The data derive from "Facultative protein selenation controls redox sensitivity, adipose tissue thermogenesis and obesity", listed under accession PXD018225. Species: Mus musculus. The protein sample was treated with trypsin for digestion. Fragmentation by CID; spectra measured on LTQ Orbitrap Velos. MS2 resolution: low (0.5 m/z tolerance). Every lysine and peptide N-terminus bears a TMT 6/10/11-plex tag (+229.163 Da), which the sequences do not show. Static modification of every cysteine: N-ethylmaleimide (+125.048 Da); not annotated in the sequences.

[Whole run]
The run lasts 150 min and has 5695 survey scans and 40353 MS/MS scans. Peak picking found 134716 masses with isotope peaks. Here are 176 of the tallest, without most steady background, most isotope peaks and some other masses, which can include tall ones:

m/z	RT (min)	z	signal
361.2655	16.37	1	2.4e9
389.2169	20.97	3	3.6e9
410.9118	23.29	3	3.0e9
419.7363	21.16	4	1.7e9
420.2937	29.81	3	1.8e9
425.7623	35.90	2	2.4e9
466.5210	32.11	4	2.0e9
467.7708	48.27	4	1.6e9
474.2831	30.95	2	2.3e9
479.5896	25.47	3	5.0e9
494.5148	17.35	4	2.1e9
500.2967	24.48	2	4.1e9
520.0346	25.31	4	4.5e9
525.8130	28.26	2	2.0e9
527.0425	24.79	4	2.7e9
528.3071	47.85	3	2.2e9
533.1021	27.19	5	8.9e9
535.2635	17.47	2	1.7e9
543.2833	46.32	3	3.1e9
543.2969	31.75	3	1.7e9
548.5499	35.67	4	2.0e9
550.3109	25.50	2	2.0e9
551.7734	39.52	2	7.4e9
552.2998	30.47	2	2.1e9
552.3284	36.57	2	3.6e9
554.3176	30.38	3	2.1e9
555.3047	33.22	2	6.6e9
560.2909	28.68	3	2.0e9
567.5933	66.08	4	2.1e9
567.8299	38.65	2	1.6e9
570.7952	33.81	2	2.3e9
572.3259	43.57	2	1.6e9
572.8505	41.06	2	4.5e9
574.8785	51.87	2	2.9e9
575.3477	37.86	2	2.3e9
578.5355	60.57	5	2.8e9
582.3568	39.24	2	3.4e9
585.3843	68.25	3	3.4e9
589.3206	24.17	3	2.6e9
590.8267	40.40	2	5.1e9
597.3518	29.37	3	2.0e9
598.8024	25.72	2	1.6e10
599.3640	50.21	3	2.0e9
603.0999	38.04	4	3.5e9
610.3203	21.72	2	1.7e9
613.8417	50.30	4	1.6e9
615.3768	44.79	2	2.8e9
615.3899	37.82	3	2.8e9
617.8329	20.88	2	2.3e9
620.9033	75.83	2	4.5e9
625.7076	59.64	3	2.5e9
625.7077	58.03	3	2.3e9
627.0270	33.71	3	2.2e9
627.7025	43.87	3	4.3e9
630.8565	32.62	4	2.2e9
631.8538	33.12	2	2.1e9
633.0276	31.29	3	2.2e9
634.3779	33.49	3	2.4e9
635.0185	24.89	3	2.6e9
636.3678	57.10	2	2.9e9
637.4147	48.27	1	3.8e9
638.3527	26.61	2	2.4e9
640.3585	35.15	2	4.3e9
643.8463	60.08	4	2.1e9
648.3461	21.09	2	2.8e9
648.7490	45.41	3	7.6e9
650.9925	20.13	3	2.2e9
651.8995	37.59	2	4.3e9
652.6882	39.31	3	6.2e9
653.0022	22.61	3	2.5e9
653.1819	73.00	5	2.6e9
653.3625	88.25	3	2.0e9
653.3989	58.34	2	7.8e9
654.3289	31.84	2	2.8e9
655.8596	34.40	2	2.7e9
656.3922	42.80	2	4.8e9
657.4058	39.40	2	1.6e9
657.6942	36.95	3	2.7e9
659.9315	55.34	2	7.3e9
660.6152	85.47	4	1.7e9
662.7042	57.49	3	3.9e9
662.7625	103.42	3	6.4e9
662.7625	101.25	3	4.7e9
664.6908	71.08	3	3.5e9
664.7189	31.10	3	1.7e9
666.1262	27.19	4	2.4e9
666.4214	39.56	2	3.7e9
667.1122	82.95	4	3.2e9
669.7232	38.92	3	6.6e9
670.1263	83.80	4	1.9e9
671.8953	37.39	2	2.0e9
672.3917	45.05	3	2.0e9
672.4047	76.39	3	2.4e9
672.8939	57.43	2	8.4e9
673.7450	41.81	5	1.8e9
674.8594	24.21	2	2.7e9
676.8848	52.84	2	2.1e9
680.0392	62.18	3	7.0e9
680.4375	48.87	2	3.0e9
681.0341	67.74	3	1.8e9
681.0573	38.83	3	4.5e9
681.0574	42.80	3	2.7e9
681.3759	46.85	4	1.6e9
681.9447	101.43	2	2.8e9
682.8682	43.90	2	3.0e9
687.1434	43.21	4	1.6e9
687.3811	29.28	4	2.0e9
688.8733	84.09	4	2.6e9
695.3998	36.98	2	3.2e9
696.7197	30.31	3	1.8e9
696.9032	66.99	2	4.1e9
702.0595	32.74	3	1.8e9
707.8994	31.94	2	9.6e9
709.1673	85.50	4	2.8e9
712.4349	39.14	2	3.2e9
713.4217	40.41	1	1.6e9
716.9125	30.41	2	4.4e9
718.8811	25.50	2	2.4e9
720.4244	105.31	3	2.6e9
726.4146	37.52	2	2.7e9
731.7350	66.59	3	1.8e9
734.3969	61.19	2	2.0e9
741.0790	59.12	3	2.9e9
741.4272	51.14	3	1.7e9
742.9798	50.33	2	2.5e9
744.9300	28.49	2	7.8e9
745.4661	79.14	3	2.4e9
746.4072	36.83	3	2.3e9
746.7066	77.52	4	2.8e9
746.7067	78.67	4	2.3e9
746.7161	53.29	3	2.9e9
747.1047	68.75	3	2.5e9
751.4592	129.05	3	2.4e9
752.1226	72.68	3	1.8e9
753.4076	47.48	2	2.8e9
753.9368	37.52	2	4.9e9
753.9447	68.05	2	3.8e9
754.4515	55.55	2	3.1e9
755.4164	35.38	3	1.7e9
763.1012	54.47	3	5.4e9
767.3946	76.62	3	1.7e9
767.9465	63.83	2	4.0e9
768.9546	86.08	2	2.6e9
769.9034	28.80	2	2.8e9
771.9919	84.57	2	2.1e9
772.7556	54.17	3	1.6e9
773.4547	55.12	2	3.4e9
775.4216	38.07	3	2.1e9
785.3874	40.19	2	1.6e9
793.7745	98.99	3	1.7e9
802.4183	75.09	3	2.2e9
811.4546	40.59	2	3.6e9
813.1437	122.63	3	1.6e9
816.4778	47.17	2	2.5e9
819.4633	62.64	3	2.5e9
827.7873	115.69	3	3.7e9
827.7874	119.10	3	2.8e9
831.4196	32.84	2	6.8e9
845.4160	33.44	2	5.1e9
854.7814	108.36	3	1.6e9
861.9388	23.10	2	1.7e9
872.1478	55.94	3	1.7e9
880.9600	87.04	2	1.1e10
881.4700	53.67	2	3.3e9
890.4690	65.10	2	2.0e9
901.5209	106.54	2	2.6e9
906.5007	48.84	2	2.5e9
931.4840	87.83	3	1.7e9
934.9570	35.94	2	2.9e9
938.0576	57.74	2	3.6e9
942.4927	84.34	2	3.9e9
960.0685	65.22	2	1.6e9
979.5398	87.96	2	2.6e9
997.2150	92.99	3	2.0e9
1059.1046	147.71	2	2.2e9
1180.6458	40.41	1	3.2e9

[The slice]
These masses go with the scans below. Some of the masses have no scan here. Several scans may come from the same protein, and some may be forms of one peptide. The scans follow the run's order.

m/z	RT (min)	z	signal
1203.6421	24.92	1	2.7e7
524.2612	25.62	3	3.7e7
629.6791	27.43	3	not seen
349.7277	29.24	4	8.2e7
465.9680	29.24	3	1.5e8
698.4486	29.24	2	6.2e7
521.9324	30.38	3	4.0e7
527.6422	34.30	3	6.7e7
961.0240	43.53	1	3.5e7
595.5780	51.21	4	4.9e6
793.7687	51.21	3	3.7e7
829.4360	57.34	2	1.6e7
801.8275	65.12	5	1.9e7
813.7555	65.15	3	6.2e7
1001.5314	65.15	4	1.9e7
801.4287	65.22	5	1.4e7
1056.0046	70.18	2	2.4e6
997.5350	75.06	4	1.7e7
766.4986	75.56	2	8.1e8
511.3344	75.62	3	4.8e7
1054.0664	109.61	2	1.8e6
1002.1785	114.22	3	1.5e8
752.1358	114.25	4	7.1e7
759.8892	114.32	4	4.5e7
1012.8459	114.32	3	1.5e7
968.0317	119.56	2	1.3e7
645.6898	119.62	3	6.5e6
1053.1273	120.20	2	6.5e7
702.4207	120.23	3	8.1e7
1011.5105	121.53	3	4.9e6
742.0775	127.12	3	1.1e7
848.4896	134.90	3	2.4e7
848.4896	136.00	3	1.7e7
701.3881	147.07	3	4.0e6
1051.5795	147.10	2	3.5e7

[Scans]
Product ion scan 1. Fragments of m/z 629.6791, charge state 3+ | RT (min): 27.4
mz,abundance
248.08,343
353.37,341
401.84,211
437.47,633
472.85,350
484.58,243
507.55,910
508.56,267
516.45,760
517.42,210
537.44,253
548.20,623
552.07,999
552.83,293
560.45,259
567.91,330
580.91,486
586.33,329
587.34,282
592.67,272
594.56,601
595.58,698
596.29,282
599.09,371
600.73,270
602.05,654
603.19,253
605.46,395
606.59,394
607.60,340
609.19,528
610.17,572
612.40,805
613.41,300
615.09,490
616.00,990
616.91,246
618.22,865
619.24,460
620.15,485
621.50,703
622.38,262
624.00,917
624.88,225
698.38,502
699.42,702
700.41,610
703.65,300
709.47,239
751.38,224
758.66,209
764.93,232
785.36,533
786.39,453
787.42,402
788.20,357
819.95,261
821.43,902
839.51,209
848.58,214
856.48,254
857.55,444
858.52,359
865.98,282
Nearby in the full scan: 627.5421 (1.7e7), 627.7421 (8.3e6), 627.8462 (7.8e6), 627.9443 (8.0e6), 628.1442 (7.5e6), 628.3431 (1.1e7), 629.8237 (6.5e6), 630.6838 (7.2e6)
Interpreted peaks:
b10 2+: 552.07
precursor-H2O 3+: 624.00
b9 2+: 516.45
b11 2+: 595.58
y7: 785.36
y6: 698.38
y8: 856.48
First choice: SPPPPPASAASPPESLR
Probability: 90%

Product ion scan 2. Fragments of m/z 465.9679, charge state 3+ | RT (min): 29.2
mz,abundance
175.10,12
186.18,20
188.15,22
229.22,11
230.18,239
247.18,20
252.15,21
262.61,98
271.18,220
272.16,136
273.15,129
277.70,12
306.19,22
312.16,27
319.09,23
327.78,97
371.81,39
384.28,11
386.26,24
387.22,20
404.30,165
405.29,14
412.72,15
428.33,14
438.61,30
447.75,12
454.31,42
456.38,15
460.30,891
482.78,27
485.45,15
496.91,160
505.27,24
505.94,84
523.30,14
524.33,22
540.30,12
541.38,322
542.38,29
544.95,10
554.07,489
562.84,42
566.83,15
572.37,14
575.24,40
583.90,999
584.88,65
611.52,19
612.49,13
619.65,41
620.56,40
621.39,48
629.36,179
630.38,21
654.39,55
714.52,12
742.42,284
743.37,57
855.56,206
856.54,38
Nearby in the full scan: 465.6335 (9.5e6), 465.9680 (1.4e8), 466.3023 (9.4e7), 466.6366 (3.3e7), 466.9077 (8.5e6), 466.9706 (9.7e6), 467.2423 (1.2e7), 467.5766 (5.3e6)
Interpreted peaks:
precursor-H2O 3+: 460.30
b6-H2O 2+: 554.07
b3: 541.38
y4: 742.42
b3 2+: 271.18
y5: 855.56
y3: 629.36
b2: 404.30
y6 2+: 496.91
b4 2+: 327.78
y4 M+1: 743.37
b4: 654.39
b6 2+: 562.84
y4 2+: 371.81
y5 M+1: 856.54
b3 M+1: 542.38
b2-H2O: 386.26
y3 M+1: 630.38
b2 M+1: 405.29
First choice: SSHLLKPR
Probability: 99%

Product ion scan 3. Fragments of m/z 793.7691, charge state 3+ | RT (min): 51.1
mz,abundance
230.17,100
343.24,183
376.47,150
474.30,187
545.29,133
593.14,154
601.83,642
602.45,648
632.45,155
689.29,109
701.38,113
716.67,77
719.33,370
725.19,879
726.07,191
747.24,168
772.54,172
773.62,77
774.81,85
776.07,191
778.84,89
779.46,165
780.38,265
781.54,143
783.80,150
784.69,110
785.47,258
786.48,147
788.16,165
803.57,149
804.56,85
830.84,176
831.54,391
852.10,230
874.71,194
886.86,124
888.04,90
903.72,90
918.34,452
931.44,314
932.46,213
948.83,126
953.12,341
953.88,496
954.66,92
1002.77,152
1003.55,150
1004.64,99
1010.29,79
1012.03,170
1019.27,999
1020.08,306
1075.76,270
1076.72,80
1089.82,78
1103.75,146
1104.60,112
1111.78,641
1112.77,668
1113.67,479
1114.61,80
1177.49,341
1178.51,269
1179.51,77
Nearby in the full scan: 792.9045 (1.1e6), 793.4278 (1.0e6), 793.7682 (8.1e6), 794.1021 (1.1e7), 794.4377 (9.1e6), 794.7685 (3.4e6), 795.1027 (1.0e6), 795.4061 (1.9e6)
Interpreted peaks:
y17 2+: 1019.27
y11 2+: 725.19
y9 2+: 601.83
y16 2+: 953.88
y15 2+: 918.34
b5: 719.33
b9: 1177.49
b7: 931.44
b9 M+1: 1178.51
y5-H2O: 785.47
b7 M+1: 932.46
y14 2+: 874.71
b2: 474.30
b1: 343.24
y13 2+: 830.84
b4: 632.45
b17 2+: 1002.77
y1: 376.47
y5: 803.57
y5-H2O M+1: 786.48
b3: 545.29
b5-H2O: 701.38
b11 2+: 689.29
y5 M+1: 804.56
First choice: IMASSPDMDQATVSALRK
Probability: 99%

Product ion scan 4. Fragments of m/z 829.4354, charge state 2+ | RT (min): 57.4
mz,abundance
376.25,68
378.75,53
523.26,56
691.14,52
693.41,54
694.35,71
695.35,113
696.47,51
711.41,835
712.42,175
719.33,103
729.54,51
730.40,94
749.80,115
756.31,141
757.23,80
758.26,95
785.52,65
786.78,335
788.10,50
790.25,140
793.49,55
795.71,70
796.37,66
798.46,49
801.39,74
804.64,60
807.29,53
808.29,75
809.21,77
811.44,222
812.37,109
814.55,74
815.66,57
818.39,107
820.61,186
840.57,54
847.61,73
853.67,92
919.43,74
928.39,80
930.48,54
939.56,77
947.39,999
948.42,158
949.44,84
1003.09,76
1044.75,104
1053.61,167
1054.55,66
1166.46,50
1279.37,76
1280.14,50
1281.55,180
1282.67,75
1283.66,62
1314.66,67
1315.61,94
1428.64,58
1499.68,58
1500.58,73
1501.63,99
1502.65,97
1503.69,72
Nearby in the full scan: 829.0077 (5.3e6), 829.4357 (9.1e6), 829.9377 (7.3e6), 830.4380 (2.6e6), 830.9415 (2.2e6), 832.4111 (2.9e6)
Interpreted peaks:
b5: 947.39
y7: 711.41
precursor-H2O 2+: 820.61
y11: 1281.55
y7 M+1: 712.42
y10: 1053.61
b5 M+1: 948.42
b4: 818.39
b3: 719.33
y9: 939.56
y11 M+1: 1282.67
a5: 919.43
b4-NH3: 801.39
y7-NH3: 694.35
y10 M+1: 1054.55
b9: 1283.66
y8: 840.57
b5-NH3: 930.48
y7-H2O: 693.41
First choice: FCNVEPPAASLR
Probability: 99%

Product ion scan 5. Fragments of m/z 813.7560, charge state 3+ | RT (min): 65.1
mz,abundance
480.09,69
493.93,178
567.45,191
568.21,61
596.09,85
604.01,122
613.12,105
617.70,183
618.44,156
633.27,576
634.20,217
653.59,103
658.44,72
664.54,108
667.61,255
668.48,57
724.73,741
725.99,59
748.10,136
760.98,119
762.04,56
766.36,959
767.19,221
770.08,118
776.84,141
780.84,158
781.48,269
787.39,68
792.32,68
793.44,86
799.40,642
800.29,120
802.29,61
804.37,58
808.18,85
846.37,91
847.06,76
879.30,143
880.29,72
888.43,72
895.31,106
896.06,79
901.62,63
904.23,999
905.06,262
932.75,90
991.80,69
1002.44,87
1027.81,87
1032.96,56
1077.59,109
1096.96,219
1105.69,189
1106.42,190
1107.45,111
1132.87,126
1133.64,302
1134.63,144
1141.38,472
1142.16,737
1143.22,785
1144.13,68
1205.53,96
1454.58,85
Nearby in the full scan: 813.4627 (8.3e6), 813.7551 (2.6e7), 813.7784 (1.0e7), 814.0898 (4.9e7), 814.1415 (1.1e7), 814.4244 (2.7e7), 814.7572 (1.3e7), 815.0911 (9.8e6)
Interpreted peaks:
b12 2+: 904.23
b9 2+: 724.73
y4: 633.27
b6: 1133.64
b8 2+: 667.61
y4 M+1: 634.20
b6 2+: 567.45
y8: 1106.42
a6: 1105.69
b5 2+: 493.93
b10 2+: 780.84
b6 M+1: 1134.63
y6: 879.30
y5: 748.10
b15 2+: 1132.87
y8 M+1: 1107.45
y10 2+: 653.59
y9: 1205.53
b11 2+: 846.37
y14 2+: 1027.81
y6 M+1: 880.29
b8-H2O 2+: 658.44
y12 2+: 792.32
First choice: GVNKEFTVNIMDTCER
Probability: 99%

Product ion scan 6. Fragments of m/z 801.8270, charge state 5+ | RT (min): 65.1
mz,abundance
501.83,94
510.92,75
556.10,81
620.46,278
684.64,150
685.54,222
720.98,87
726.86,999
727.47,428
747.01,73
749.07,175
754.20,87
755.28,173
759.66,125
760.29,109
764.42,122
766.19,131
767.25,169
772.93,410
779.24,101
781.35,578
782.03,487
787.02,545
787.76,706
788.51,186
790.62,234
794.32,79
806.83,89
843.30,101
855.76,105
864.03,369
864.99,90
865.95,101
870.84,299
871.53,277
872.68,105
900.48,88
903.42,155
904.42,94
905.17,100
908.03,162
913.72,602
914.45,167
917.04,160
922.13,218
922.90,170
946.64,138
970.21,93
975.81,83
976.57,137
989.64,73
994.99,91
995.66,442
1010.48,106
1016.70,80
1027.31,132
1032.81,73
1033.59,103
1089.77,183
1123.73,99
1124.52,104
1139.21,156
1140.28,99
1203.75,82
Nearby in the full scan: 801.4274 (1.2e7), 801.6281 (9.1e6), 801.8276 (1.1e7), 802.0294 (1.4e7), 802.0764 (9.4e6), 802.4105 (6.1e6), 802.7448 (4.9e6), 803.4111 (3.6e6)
Interpreted peaks:
y11 2+: 913.72
y19 3+: 995.66
y10 2+: 864.03
b16 2+: 1089.77
b17 2+: 1139.21
b7-H2O: 903.42
y13 2+: 1027.31
b7-H2O M+1: 904.42
y12 2+: 970.21
b18 2+: 1203.75
b8 2+: 510.92
b15 2+: 1032.81
First choice: SGEEDSSVFSKEPLNIVETQEEETM[Oxidation]KK with an M+2 precursor
Probability: 90%
Close rivals: SGEEDSSVFSKEPLN[Deamidated]IVETQEEETM[Oxidation]KK with an M+1 precursor (5%)
The 1 Da shift has two readings: isotope or deamidation.

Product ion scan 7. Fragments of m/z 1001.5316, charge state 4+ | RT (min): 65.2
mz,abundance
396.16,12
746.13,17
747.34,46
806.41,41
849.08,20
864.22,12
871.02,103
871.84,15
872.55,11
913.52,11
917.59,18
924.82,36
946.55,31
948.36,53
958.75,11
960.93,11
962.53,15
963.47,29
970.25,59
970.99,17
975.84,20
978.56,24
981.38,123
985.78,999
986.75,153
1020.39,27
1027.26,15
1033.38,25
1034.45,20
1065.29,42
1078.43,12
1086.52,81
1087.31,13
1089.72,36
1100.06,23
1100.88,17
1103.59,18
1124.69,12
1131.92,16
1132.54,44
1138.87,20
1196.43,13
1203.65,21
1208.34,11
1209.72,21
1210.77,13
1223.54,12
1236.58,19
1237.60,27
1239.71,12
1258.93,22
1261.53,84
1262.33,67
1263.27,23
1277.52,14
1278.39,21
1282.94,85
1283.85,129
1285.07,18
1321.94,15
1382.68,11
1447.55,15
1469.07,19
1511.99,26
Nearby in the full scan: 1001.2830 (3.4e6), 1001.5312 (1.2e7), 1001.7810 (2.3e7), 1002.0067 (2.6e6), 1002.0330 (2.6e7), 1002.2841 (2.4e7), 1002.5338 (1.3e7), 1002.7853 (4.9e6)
Interpreted peaks:
y4: 981.38
b12 2+: 871.02
y22 3+: 1086.52
y12 2+: 970.25
b5: 747.34
b16 2+: 1089.72
y4-H2O: 963.47
b8: 1020.39
b23 2+: 1511.99
b18 2+: 1203.65
First choice: SGEEDSSVFSKEPLNIVETQEEETM[Oxidation]KK
Probability: 99%

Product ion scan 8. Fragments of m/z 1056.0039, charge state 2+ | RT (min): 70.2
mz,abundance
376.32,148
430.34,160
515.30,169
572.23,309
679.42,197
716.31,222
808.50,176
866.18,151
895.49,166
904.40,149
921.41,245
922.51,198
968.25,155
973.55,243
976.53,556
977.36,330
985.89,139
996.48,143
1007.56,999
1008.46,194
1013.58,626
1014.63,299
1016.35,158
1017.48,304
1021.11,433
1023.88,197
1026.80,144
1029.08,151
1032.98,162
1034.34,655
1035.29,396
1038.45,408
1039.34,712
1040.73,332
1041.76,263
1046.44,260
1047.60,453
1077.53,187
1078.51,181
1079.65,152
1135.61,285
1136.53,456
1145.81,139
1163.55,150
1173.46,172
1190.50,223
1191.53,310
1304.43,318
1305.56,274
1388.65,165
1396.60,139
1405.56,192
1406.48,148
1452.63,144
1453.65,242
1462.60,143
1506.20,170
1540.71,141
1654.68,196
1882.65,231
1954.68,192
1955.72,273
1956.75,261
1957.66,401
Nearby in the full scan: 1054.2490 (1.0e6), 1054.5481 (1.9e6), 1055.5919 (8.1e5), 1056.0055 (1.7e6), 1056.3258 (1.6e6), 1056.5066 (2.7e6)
Interpreted peaks:
y9: 1034.34
b7: 976.53
y9 M+1: 1035.29
b7 M+1: 977.36
b10: 1304.43
b3: 572.23
y10: 1135.61
b10 M+1: 1305.56
y8: 921.41
b9: 1190.50
b5: 716.31
b11: 1405.56
b8: 1077.53
b2: 515.30
b11-NH3: 1388.65
a1: 430.34
y8-NH3: 904.40
b11 M+1: 1406.48
y13: 1452.63
b12: 1462.60
First choice: CGGSGMETINTGPFVMR
Probability: 99%

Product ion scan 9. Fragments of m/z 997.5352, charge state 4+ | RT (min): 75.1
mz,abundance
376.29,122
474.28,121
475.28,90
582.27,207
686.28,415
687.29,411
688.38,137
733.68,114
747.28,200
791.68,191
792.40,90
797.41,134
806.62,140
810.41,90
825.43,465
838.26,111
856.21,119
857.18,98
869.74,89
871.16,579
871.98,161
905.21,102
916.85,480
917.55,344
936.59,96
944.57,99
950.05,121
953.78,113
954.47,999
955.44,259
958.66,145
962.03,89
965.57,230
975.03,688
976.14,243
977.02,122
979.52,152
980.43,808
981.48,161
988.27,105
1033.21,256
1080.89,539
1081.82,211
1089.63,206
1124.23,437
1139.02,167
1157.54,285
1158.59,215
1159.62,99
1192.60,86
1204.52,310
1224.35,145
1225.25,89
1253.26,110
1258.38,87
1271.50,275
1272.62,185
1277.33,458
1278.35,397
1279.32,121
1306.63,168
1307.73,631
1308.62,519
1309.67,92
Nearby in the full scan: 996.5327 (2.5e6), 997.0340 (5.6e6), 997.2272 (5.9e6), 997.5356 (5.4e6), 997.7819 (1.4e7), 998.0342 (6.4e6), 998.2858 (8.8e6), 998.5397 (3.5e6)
Compared with scan 7, this peptide measures about 15.99 Da lighter. Recurring here: scan 7's b5, b12 2+ and b16 2+. Moved by the same mass, divided by the ion's charge: scan 7's y4 to 965.57, y12 2+ to 962.03.
Interpreted peaks:
b12 2+: 871.16
y22 3+ or b16-H2O 2+: 1080.89
y15 2+: 1124.23
b15 2+: 1033.21
y4: 965.57
b16 2+: 1089.63
b5: 747.28
y9 2+: 791.68
b17 2+: 1139.02
b11 2+: 806.62
y1: 376.29
y10 2+: 856.21
y2: 733.68
y12 2+: 962.03
First choice: SGEEDSSVFSKEPLNIVETQEEETMKK
Probability: 90%

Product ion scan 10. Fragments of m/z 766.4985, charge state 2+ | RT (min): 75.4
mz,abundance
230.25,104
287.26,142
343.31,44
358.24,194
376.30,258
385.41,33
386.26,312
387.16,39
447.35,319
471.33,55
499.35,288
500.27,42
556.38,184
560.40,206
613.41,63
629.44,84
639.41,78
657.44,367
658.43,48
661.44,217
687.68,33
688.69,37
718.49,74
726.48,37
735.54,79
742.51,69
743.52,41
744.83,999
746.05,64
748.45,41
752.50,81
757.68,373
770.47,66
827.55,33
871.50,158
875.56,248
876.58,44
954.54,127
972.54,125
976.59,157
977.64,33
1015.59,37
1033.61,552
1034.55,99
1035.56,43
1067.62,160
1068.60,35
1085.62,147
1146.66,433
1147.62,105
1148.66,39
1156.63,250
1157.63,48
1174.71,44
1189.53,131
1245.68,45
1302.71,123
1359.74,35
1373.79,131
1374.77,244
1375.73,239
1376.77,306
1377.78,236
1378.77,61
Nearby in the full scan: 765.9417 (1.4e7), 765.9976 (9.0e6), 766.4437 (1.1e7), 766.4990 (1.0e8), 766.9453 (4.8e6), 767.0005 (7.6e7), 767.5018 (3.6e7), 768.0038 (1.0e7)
Interpreted peaks:
y8: 1033.61
y9: 1146.66
precursor-H2O 2+: 757.68
b5: 657.44
y2: 447.35
b2: 386.26
b3: 499.35
y1: 376.30
b10: 1156.63
y6: 875.56
y4: 661.44
y3: 560.40
a2 or y1-H2O: 358.24
b4: 556.38
b9-H2O: 1067.62
b7: 871.50
y7: 976.59
b9: 1085.62
b1: 287.26
b8-H2O: 954.54
b8: 972.54
y9 M+1: 1147.62
y8 M+1: 1034.55
a5: 629.44
b6-H2O: 752.50
b5-H2O: 639.41
a6: 742.51
b6: 770.47
a3: 471.33
b5 M+1: 658.43
b10 M+1: 1157.63
y10: 1245.68
y6 M+1: 876.58
b3 M+1: 500.27
b2 M+1: 387.16
y8-H2O: 1015.59
b9-H2O M+1: 1068.60
y7 M+1: 977.64
First choice: GVLGTITTLAK
Probability: 99%

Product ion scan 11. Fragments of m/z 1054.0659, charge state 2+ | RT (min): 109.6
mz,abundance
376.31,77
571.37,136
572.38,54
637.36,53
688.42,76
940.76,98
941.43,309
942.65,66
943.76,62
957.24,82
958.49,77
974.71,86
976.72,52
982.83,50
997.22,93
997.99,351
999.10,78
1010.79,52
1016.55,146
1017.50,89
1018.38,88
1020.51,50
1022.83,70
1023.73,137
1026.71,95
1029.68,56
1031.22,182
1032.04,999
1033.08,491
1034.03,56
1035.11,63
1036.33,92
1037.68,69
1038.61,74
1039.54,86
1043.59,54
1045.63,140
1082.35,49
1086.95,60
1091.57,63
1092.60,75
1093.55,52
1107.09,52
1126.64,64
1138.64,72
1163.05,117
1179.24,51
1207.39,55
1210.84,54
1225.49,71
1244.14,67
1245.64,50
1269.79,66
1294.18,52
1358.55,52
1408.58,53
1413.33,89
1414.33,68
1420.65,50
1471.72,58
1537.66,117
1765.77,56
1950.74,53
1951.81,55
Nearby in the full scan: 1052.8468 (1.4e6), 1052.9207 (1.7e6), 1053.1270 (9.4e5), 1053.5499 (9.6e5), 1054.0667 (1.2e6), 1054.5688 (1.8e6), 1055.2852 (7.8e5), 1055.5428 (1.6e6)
Interpreted peaks:
b7: 1016.55
b3: 571.37
b7 M+1: 1017.50
y1: 376.31
y6: 1091.57
b3 M+1: 572.38
y3: 637.36
First choice: LLDENSDCLINFK
Probability: 90%

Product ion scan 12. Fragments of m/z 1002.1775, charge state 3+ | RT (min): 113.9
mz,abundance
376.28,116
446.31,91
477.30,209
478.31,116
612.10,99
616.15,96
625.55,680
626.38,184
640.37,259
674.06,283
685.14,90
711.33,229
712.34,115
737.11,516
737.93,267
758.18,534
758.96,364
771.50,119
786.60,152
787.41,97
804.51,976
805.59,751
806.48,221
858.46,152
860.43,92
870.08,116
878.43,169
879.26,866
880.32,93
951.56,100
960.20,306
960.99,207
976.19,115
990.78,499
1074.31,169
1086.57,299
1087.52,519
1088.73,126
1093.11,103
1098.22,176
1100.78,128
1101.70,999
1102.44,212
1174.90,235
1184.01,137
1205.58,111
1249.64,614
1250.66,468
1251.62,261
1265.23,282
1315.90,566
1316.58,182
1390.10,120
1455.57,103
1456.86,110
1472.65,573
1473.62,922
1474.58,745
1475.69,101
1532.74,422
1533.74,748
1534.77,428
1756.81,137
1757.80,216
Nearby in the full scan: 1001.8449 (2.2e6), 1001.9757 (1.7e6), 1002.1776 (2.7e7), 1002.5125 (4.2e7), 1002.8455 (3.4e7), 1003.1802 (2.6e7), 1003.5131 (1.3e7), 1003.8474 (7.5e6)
Interpreted peaks:
b5: 804.51
b9 2+: 625.55
b9: 1249.64
y10: 1472.65
b12-H2O 2+: 758.18
b9 M+1: 1250.66
b12: 1532.74
y14 2+: 960.20
b8: 1086.57
b10 2+: 674.06
y3: 640.37
y2: 477.30
b17 2+: 1074.31
y13 2+: 878.43
y5: 858.46
y11 2+: 786.60
y4: 771.50
y1: 376.28
y10-NH3: 1455.57
First choice: FINSLPGQYPSVPSCAMSMYTK
Probability: 90%

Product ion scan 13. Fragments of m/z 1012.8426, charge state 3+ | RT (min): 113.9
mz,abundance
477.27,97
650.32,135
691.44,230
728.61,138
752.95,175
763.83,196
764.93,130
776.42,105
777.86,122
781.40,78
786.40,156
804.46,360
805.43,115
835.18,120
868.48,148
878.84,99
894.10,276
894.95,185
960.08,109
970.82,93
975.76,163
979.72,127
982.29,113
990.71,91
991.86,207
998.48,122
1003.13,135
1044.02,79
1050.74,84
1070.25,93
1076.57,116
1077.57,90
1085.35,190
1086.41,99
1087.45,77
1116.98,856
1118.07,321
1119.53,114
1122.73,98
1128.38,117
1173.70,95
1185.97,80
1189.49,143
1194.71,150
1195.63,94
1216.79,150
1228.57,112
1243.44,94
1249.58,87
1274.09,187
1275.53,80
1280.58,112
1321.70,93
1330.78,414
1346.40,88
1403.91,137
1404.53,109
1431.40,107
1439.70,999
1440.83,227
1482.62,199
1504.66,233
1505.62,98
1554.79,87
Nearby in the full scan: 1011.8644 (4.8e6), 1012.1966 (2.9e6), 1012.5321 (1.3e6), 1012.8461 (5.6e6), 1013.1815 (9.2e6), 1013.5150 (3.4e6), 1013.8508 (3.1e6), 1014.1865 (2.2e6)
Against scan 12, the neutral mass is about 32.00 Da heavier. Recurring here: scan 12's b5, b9 and y2. Shifted by that mass: that scan's y10 to 1504.66.
Interpreted peaks:
y17 2+: 1116.98
y21 2+: 1330.78
b5: 804.46
y10: 1504.66
b4: 691.44
y20 2+: 1274.09
y10 2+: 752.95
b5-H2O: 786.40
b5 M+1: 805.43
b20 2+: 1280.58
y10 M+1: 1505.62
y2: 477.27
y18 2+: 1173.70
b9: 1249.58
First choice: FINSLPGQYPSVPSCAM[Oxidation]SM[Oxidation]YTK
Probability: 90%

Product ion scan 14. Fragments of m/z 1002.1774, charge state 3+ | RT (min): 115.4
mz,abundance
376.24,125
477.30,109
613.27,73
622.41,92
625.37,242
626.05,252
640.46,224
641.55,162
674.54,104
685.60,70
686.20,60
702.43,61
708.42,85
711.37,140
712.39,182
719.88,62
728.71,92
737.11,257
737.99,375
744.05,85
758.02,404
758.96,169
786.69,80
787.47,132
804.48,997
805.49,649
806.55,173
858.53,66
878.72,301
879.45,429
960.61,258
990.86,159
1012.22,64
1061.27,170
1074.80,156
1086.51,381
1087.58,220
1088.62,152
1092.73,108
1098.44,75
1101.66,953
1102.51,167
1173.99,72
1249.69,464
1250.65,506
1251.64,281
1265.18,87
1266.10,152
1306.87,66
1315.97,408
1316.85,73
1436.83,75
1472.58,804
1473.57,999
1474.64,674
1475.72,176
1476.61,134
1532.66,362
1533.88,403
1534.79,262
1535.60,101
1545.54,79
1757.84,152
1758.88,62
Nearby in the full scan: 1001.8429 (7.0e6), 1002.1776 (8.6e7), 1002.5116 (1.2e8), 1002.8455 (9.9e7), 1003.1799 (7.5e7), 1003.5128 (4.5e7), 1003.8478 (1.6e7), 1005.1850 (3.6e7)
Same precursor as scan 12, but 2 min later. The peaks in common include scan 12's b12, y1, y2, y3, y5, y10, y11 2+ and y13 2+.
Interpreted peaks:
b5: 804.48
y10: 1472.58
b5 M+1: 805.49
b9: 1249.69
b12-H2O 2+: 758.02
b8: 1086.51
b12: 1532.66
y13 2+: 878.72
y10 2+: 737.11
b9 2+: 625.37
y3: 640.46
b8 M+1: 1087.58
b5-NH3: 787.47
y1: 376.24
y2: 477.30
y3-H2O: 622.41
b11-H2O 2+: 708.42
y11 2+: 786.69
b19-H2O 2+: 1173.99
y5: 858.53
First choice: FINSLPGQYPSVPSCAMSMYTK
Probability: 90%

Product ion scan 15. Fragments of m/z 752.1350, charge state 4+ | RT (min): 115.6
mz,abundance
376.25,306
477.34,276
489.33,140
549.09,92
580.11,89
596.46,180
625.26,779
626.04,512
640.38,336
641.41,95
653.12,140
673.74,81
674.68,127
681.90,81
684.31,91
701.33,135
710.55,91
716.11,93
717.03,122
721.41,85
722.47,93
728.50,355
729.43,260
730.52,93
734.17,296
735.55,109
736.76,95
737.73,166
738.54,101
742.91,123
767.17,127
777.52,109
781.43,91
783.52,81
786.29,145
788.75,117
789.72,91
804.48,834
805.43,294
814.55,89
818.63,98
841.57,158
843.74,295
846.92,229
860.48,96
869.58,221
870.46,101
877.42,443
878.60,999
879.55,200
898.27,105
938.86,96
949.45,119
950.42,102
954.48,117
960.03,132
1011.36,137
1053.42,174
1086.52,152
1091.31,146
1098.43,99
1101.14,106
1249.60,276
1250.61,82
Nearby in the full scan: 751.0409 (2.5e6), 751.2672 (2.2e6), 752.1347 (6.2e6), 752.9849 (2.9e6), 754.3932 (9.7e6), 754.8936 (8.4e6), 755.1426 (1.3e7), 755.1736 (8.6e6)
Interpreted peaks:
y13 2+: 878.60
b5: 804.48
y3: 640.38
y1: 376.25
b5 M+1: 805.43
y2: 477.34
b8: 1086.52
y11 2+: 786.29
y14 2+: 960.03
b12 2+: 767.17
y17 2+: 1101.14
y3 M+1: 641.41
First choice: FINSLPGQYPSVPSCAMSMYTK with an M+1 precursor
Probability: 90%

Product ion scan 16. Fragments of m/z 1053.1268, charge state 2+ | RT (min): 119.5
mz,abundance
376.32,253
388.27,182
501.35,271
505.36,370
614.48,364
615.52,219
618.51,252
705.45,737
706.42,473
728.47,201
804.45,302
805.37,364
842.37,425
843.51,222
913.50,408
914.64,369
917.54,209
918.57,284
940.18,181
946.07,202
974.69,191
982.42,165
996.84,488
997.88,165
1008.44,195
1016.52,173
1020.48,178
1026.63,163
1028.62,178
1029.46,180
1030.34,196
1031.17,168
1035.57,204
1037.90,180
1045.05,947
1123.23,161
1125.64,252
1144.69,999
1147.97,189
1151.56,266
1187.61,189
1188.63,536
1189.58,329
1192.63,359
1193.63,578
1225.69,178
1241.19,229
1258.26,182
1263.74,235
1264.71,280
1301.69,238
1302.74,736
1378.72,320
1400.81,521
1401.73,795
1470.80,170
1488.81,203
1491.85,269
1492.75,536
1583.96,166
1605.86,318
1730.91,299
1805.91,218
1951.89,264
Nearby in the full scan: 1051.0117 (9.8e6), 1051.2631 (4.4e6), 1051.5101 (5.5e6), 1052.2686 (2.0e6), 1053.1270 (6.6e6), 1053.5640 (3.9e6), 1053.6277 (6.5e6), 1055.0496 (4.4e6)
Interpreted peaks:
precursor-NH3 2+: 1045.05
y4: 705.45
b9: 1188.63
b11: 1400.81
b6: 842.37
b7: 913.50
y2: 505.36
b4: 614.48
y8: 1192.63
b9 M+1: 1189.58
y5: 804.45
b3: 501.35
y11: 1491.85
y1: 376.32
y3: 618.51
b10: 1301.69
y9: 1263.74
b6 M+1: 843.51
y6: 917.54
b5: 728.47
b2: 388.27
y7-NH3: 1028.62
b12-NH3: 1470.80
b13-NH3: 1583.96
First choice: ASLINNAFQLVSIEK
Probability: 99%

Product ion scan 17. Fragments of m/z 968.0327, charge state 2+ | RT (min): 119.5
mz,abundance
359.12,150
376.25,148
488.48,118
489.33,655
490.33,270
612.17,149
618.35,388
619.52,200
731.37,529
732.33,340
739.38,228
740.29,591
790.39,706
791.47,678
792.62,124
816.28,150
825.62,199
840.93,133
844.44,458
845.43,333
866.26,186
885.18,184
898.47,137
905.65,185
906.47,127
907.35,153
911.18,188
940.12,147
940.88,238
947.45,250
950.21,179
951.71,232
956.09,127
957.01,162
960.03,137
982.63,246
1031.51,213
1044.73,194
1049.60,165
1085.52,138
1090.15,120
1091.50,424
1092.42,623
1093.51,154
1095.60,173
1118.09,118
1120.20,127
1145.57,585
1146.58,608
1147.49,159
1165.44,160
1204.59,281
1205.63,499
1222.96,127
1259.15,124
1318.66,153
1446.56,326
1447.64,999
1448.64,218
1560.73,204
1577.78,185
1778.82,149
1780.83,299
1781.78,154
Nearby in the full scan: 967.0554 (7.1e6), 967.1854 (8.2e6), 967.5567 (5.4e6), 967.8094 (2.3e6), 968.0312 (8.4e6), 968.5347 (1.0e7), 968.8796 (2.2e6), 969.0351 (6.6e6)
Interpreted peaks:
y4: 790.39
y2: 489.33
b7: 1145.57
b4: 731.37
b5: 844.44
y6: 1091.50
b3: 618.35
b9: 1446.56
y7: 1204.59
y2 M+1: 490.33
b3 M+1: 619.52
b1: 359.12
y1: 376.25
First choice: EQMILWDWDLK
Probability: 99%

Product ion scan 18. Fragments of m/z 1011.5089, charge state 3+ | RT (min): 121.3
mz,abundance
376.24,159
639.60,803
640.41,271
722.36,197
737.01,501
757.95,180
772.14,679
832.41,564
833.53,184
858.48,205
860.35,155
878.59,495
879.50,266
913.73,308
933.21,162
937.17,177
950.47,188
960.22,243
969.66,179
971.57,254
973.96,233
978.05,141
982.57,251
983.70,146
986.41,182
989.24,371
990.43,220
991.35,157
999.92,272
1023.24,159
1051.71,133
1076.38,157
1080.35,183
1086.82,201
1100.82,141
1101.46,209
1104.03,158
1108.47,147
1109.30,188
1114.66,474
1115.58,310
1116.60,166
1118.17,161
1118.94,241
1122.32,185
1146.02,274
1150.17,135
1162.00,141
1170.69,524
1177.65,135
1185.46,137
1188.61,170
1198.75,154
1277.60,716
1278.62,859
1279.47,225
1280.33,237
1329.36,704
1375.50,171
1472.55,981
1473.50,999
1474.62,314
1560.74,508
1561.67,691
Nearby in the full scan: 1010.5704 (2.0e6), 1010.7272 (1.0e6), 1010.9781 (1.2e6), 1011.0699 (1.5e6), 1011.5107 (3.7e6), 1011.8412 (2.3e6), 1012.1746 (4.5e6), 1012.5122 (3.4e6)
Interpreted peaks:
y10 M+1: 1473.50
y10: 1472.55
b20 2+: 1278.62
b9: 1277.60
b21 2+: 1329.36
b12-H2O 2+: 772.14
b5: 832.41
b12: 1560.74
y10 2+: 737.01
y13 2+: 878.59
b8: 1114.66
y6: 989.24
b8 M+1: 1115.58
y14 2+: 960.22
y6 M+1: 990.43
y17 2+: 1101.46
y5: 858.48
b11-H2O 2+: 722.36
b5 M+1: 833.53
b7: 986.41
y9: 1375.50
y1: 376.24
b15-H2O 2+: 978.05
First choice: FINS[Formyl]LPGQYPSVPSCAMSMYTK
Probability: 35%

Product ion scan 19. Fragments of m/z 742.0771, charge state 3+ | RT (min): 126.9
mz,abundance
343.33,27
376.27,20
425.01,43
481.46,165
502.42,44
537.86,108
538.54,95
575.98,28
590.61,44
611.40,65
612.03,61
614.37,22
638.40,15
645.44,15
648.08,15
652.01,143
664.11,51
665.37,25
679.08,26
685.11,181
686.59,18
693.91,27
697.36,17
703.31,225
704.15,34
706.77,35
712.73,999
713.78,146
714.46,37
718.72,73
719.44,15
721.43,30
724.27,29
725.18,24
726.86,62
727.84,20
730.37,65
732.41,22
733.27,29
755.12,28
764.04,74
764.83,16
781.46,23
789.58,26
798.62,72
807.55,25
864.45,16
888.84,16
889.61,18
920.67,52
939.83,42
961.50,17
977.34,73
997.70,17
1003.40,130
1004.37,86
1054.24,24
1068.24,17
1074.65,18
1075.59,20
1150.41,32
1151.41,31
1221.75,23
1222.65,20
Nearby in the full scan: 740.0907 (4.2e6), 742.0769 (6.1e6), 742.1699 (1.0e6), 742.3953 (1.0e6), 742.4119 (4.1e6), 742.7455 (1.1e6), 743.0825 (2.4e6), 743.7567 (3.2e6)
Interpreted peaks:
b7 2+: 481.46
y9: 1003.40
b8 2+: 537.86
y9 M+1: 1004.37
b9 2+: 611.40
y10: 1150.41
y10 2+: 575.98
b1: 343.33
b9: 1221.75
b9 M+1: 1222.65
First choice: LPPTPLLLFPEEEATN[Deamidated]GR
Probability: 70%

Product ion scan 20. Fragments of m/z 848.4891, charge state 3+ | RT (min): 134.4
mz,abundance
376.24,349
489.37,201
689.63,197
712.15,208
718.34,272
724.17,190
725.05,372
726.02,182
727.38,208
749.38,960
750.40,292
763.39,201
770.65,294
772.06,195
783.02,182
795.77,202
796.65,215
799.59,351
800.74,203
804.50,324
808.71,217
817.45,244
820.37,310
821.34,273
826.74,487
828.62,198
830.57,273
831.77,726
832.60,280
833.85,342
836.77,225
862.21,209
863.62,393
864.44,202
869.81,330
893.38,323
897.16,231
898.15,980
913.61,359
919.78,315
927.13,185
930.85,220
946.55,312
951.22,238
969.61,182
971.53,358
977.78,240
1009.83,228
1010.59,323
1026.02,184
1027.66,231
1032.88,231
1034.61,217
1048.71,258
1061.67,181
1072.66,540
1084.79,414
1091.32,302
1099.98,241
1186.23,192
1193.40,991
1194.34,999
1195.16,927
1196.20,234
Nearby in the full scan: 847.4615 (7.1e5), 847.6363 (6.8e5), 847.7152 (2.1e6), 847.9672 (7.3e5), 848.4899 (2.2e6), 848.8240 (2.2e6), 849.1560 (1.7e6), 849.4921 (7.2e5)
Interpreted peaks:
b11 2+: 898.15
y4 or y8 2+: 749.38
b14 2+: 1084.79
y11 2+: 913.61
b12 2+: 971.53
y9 2+: 799.59
y1: 376.24
b6: 946.55
b4: 718.34
b5: 817.45
y14 2+: 1099.98
y13 2+: 1034.61
y2: 489.37
First choice: DMIEVETQFKDFLLK
Probability: 99%

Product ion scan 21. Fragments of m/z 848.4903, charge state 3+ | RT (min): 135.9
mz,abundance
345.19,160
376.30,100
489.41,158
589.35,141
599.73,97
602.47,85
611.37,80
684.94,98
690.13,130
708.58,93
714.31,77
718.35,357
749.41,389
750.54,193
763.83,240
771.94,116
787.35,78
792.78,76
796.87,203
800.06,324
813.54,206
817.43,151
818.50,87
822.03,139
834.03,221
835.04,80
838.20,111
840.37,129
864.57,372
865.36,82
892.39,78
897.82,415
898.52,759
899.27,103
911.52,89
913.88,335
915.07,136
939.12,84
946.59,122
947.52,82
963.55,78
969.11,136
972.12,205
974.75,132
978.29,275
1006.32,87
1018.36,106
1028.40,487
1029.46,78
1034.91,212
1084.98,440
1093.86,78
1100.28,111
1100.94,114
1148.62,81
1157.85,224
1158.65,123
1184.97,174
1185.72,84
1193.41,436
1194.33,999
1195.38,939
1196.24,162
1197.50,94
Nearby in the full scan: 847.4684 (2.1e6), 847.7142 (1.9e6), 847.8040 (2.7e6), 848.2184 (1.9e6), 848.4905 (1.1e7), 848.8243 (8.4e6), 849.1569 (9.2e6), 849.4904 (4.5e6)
The same precursor as scan 20, but 2 min later. Shared peaks include scan 20's b6, b11 2+, b14 2+, y1, y2, y11 2+, y13 2+ and y14 2+.
Interpreted peaks:
b13 2+: 1028.40
b14 2+: 1084.98
b11 2+: 897.82
y4: 749.41
y5: 864.57
b4: 718.35
y11 2+: 913.88
y12 2+: 978.29
y13 2+: 1034.91
y4 M+1: 750.54
b1: 345.19
y2: 489.41
b5: 817.43
b3: 589.35
b10 2+: 840.37
b6: 946.59
y14 2+: 1100.28
y1: 376.30
y7 2+: 684.94
b5 M+1: 818.50
y3: 602.47
b6 M+1: 947.52
y6 2+: 611.37
First choice: DMIEVETQFKDFLLK
Probability: 99%

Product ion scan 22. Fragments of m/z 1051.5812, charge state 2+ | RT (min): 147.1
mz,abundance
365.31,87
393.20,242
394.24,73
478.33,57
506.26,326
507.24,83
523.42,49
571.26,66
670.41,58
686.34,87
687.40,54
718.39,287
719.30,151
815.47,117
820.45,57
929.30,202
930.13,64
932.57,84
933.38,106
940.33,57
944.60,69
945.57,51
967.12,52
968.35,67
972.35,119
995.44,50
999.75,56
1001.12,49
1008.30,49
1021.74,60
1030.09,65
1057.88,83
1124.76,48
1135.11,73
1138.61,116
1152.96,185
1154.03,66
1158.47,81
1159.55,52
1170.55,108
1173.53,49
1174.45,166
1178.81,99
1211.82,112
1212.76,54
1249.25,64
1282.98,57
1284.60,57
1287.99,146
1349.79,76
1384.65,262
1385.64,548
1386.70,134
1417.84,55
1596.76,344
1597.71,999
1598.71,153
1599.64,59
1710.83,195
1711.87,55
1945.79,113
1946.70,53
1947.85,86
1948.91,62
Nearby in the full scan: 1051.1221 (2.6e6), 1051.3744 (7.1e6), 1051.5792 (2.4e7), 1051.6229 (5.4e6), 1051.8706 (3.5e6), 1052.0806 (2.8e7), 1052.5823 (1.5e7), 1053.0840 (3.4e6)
Interpreted peaks:
y13: 1596.76
b2: 506.26
b4: 718.39
y11: 1384.65
b1: 393.20
b4 M+1: 719.30
y6: 815.47
y9: 1170.55
a1: 365.31
y5: 686.34
b6: 932.57
b2 M+1: 507.24
b1 M+1: 394.24
a2: 478.33
First choice: YLPDTLLLEECGLLR
Probability: 99%

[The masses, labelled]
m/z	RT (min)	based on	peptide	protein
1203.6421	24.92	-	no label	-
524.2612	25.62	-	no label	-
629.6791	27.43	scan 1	SPPPPPASAASPPESLR	Pde3b
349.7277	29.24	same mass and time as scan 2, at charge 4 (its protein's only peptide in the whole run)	SSHLLKPR	Adam28 (rests on one peptide)
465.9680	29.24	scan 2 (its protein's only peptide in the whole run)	SSHLLKPR	Adam28 (rests on one peptide)
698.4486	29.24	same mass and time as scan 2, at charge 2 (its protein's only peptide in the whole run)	SSHLLKPR	Adam28 (rests on one peptide)
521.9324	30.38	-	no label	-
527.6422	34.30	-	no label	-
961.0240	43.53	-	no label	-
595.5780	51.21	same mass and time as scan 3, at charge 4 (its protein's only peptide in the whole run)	IMASSPDMDQATVSALRK	Pycr1 (rests on one peptide)
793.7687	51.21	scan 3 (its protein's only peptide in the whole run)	IMASSPDMDQATVSALRK	Pycr1 (rests on one peptide)
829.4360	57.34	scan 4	FCNVEPPAASLR	Pde3b
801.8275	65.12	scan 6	SGEEDSSVFSKEPLNIVETQEEETM[Oxidation]KK with an M+2 precursor	Pde3b
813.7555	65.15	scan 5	GVNKEFTVNIMDTCER	Dnaja3
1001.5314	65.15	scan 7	SGEEDSSVFSKEPLNIVETQEEETM[Oxidation]KK	Pde3b
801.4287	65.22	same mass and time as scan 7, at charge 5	SGEEDSSVFSKEPLNIVETQEEETM[Oxidation]KK	Pde3b
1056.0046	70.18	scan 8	CGGSGMETINTGPFVMR	Dnaja3
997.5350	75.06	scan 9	SGEEDSSVFSKEPLNIVETQEEETMKK	Pde3b
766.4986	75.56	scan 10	GVLGTITTLAK	Ucp1
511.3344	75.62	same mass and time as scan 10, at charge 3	GVLGTITTLAK	Ucp1
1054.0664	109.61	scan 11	LLDENSDCLINFK	Tbc1d8b
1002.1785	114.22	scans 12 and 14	FINSLPGQYPSVPSCAMSMYTK	Ucp1
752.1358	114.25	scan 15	FINSLPGQYPSVPSCAMSMYTK with an M+1 precursor	Ucp1
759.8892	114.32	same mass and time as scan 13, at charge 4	FINSLPGQYPSVPSCAM[Oxidation]SM[Oxidation]YTK	Ucp1
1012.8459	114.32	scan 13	FINSLPGQYPSVPSCAM[Oxidation]SM[Oxidation]YTK	Ucp1
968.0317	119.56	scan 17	EQMILWDWDLK	Pde3b
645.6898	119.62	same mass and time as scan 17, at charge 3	EQMILWDWDLK	Pde3b
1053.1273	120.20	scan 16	ASLINNAFQLVSIEK	Erap1
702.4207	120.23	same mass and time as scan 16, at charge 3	ASLINNAFQLVSIEK	Erap1
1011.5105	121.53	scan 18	FINS[Formyl]LPGQYPSVPSCAMSMYTK (only a guess)	Ucp1, if the peptide is right
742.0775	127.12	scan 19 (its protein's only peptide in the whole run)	LPPTPLLLFPEEEATN[Deamidated]GR (uncertain)	Aup1, if the peptide is right (rests on one peptide)
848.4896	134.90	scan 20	DMIEVETQFKDFLLK	Erap1
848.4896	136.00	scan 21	DMIEVETQFKDFLLK	Erap1
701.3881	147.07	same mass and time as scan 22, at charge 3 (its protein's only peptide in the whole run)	YLPDTLLLEECGLLR	Comt (rests on one peptide)
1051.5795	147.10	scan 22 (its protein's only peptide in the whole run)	YLPDTLLLEECGLLR	Comt (rests on one peptide)

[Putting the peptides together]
- Scans 1, 4, 6, 7, 9 and 17: 4 peptides of cGMP-inhibited 3',5'-cyclic phosphodiesterase 3B (Pde3b, Q61409). These scans cover residues 15-31, 57-68, 303-313 and 581-607 of its 1100 residues.
- Scans 5 and 8: 2 peptides of DnaJ homolog subfamily A member 3, mitochondrial (Dnaja3, Q99M87). These scans cover residues 223-238 and 256-272 of its 480 residues.
- Scans 10, 12, 13, 14 and 15: 2 peptides of Mitochondrial brown fat uncoupling protein 1 (Ucp1, P12242). These scans cover residues 57-67 and 240-261 of its 307 residues. Scan 18 may belong here too.
- Scans 16, 20 and 21: 2 peptides of Endoplasmic reticulum aminopeptidase 1 (Erap1, Q9EQH2). These scans cover residues 626-640 and 680-694 of its 930 residues.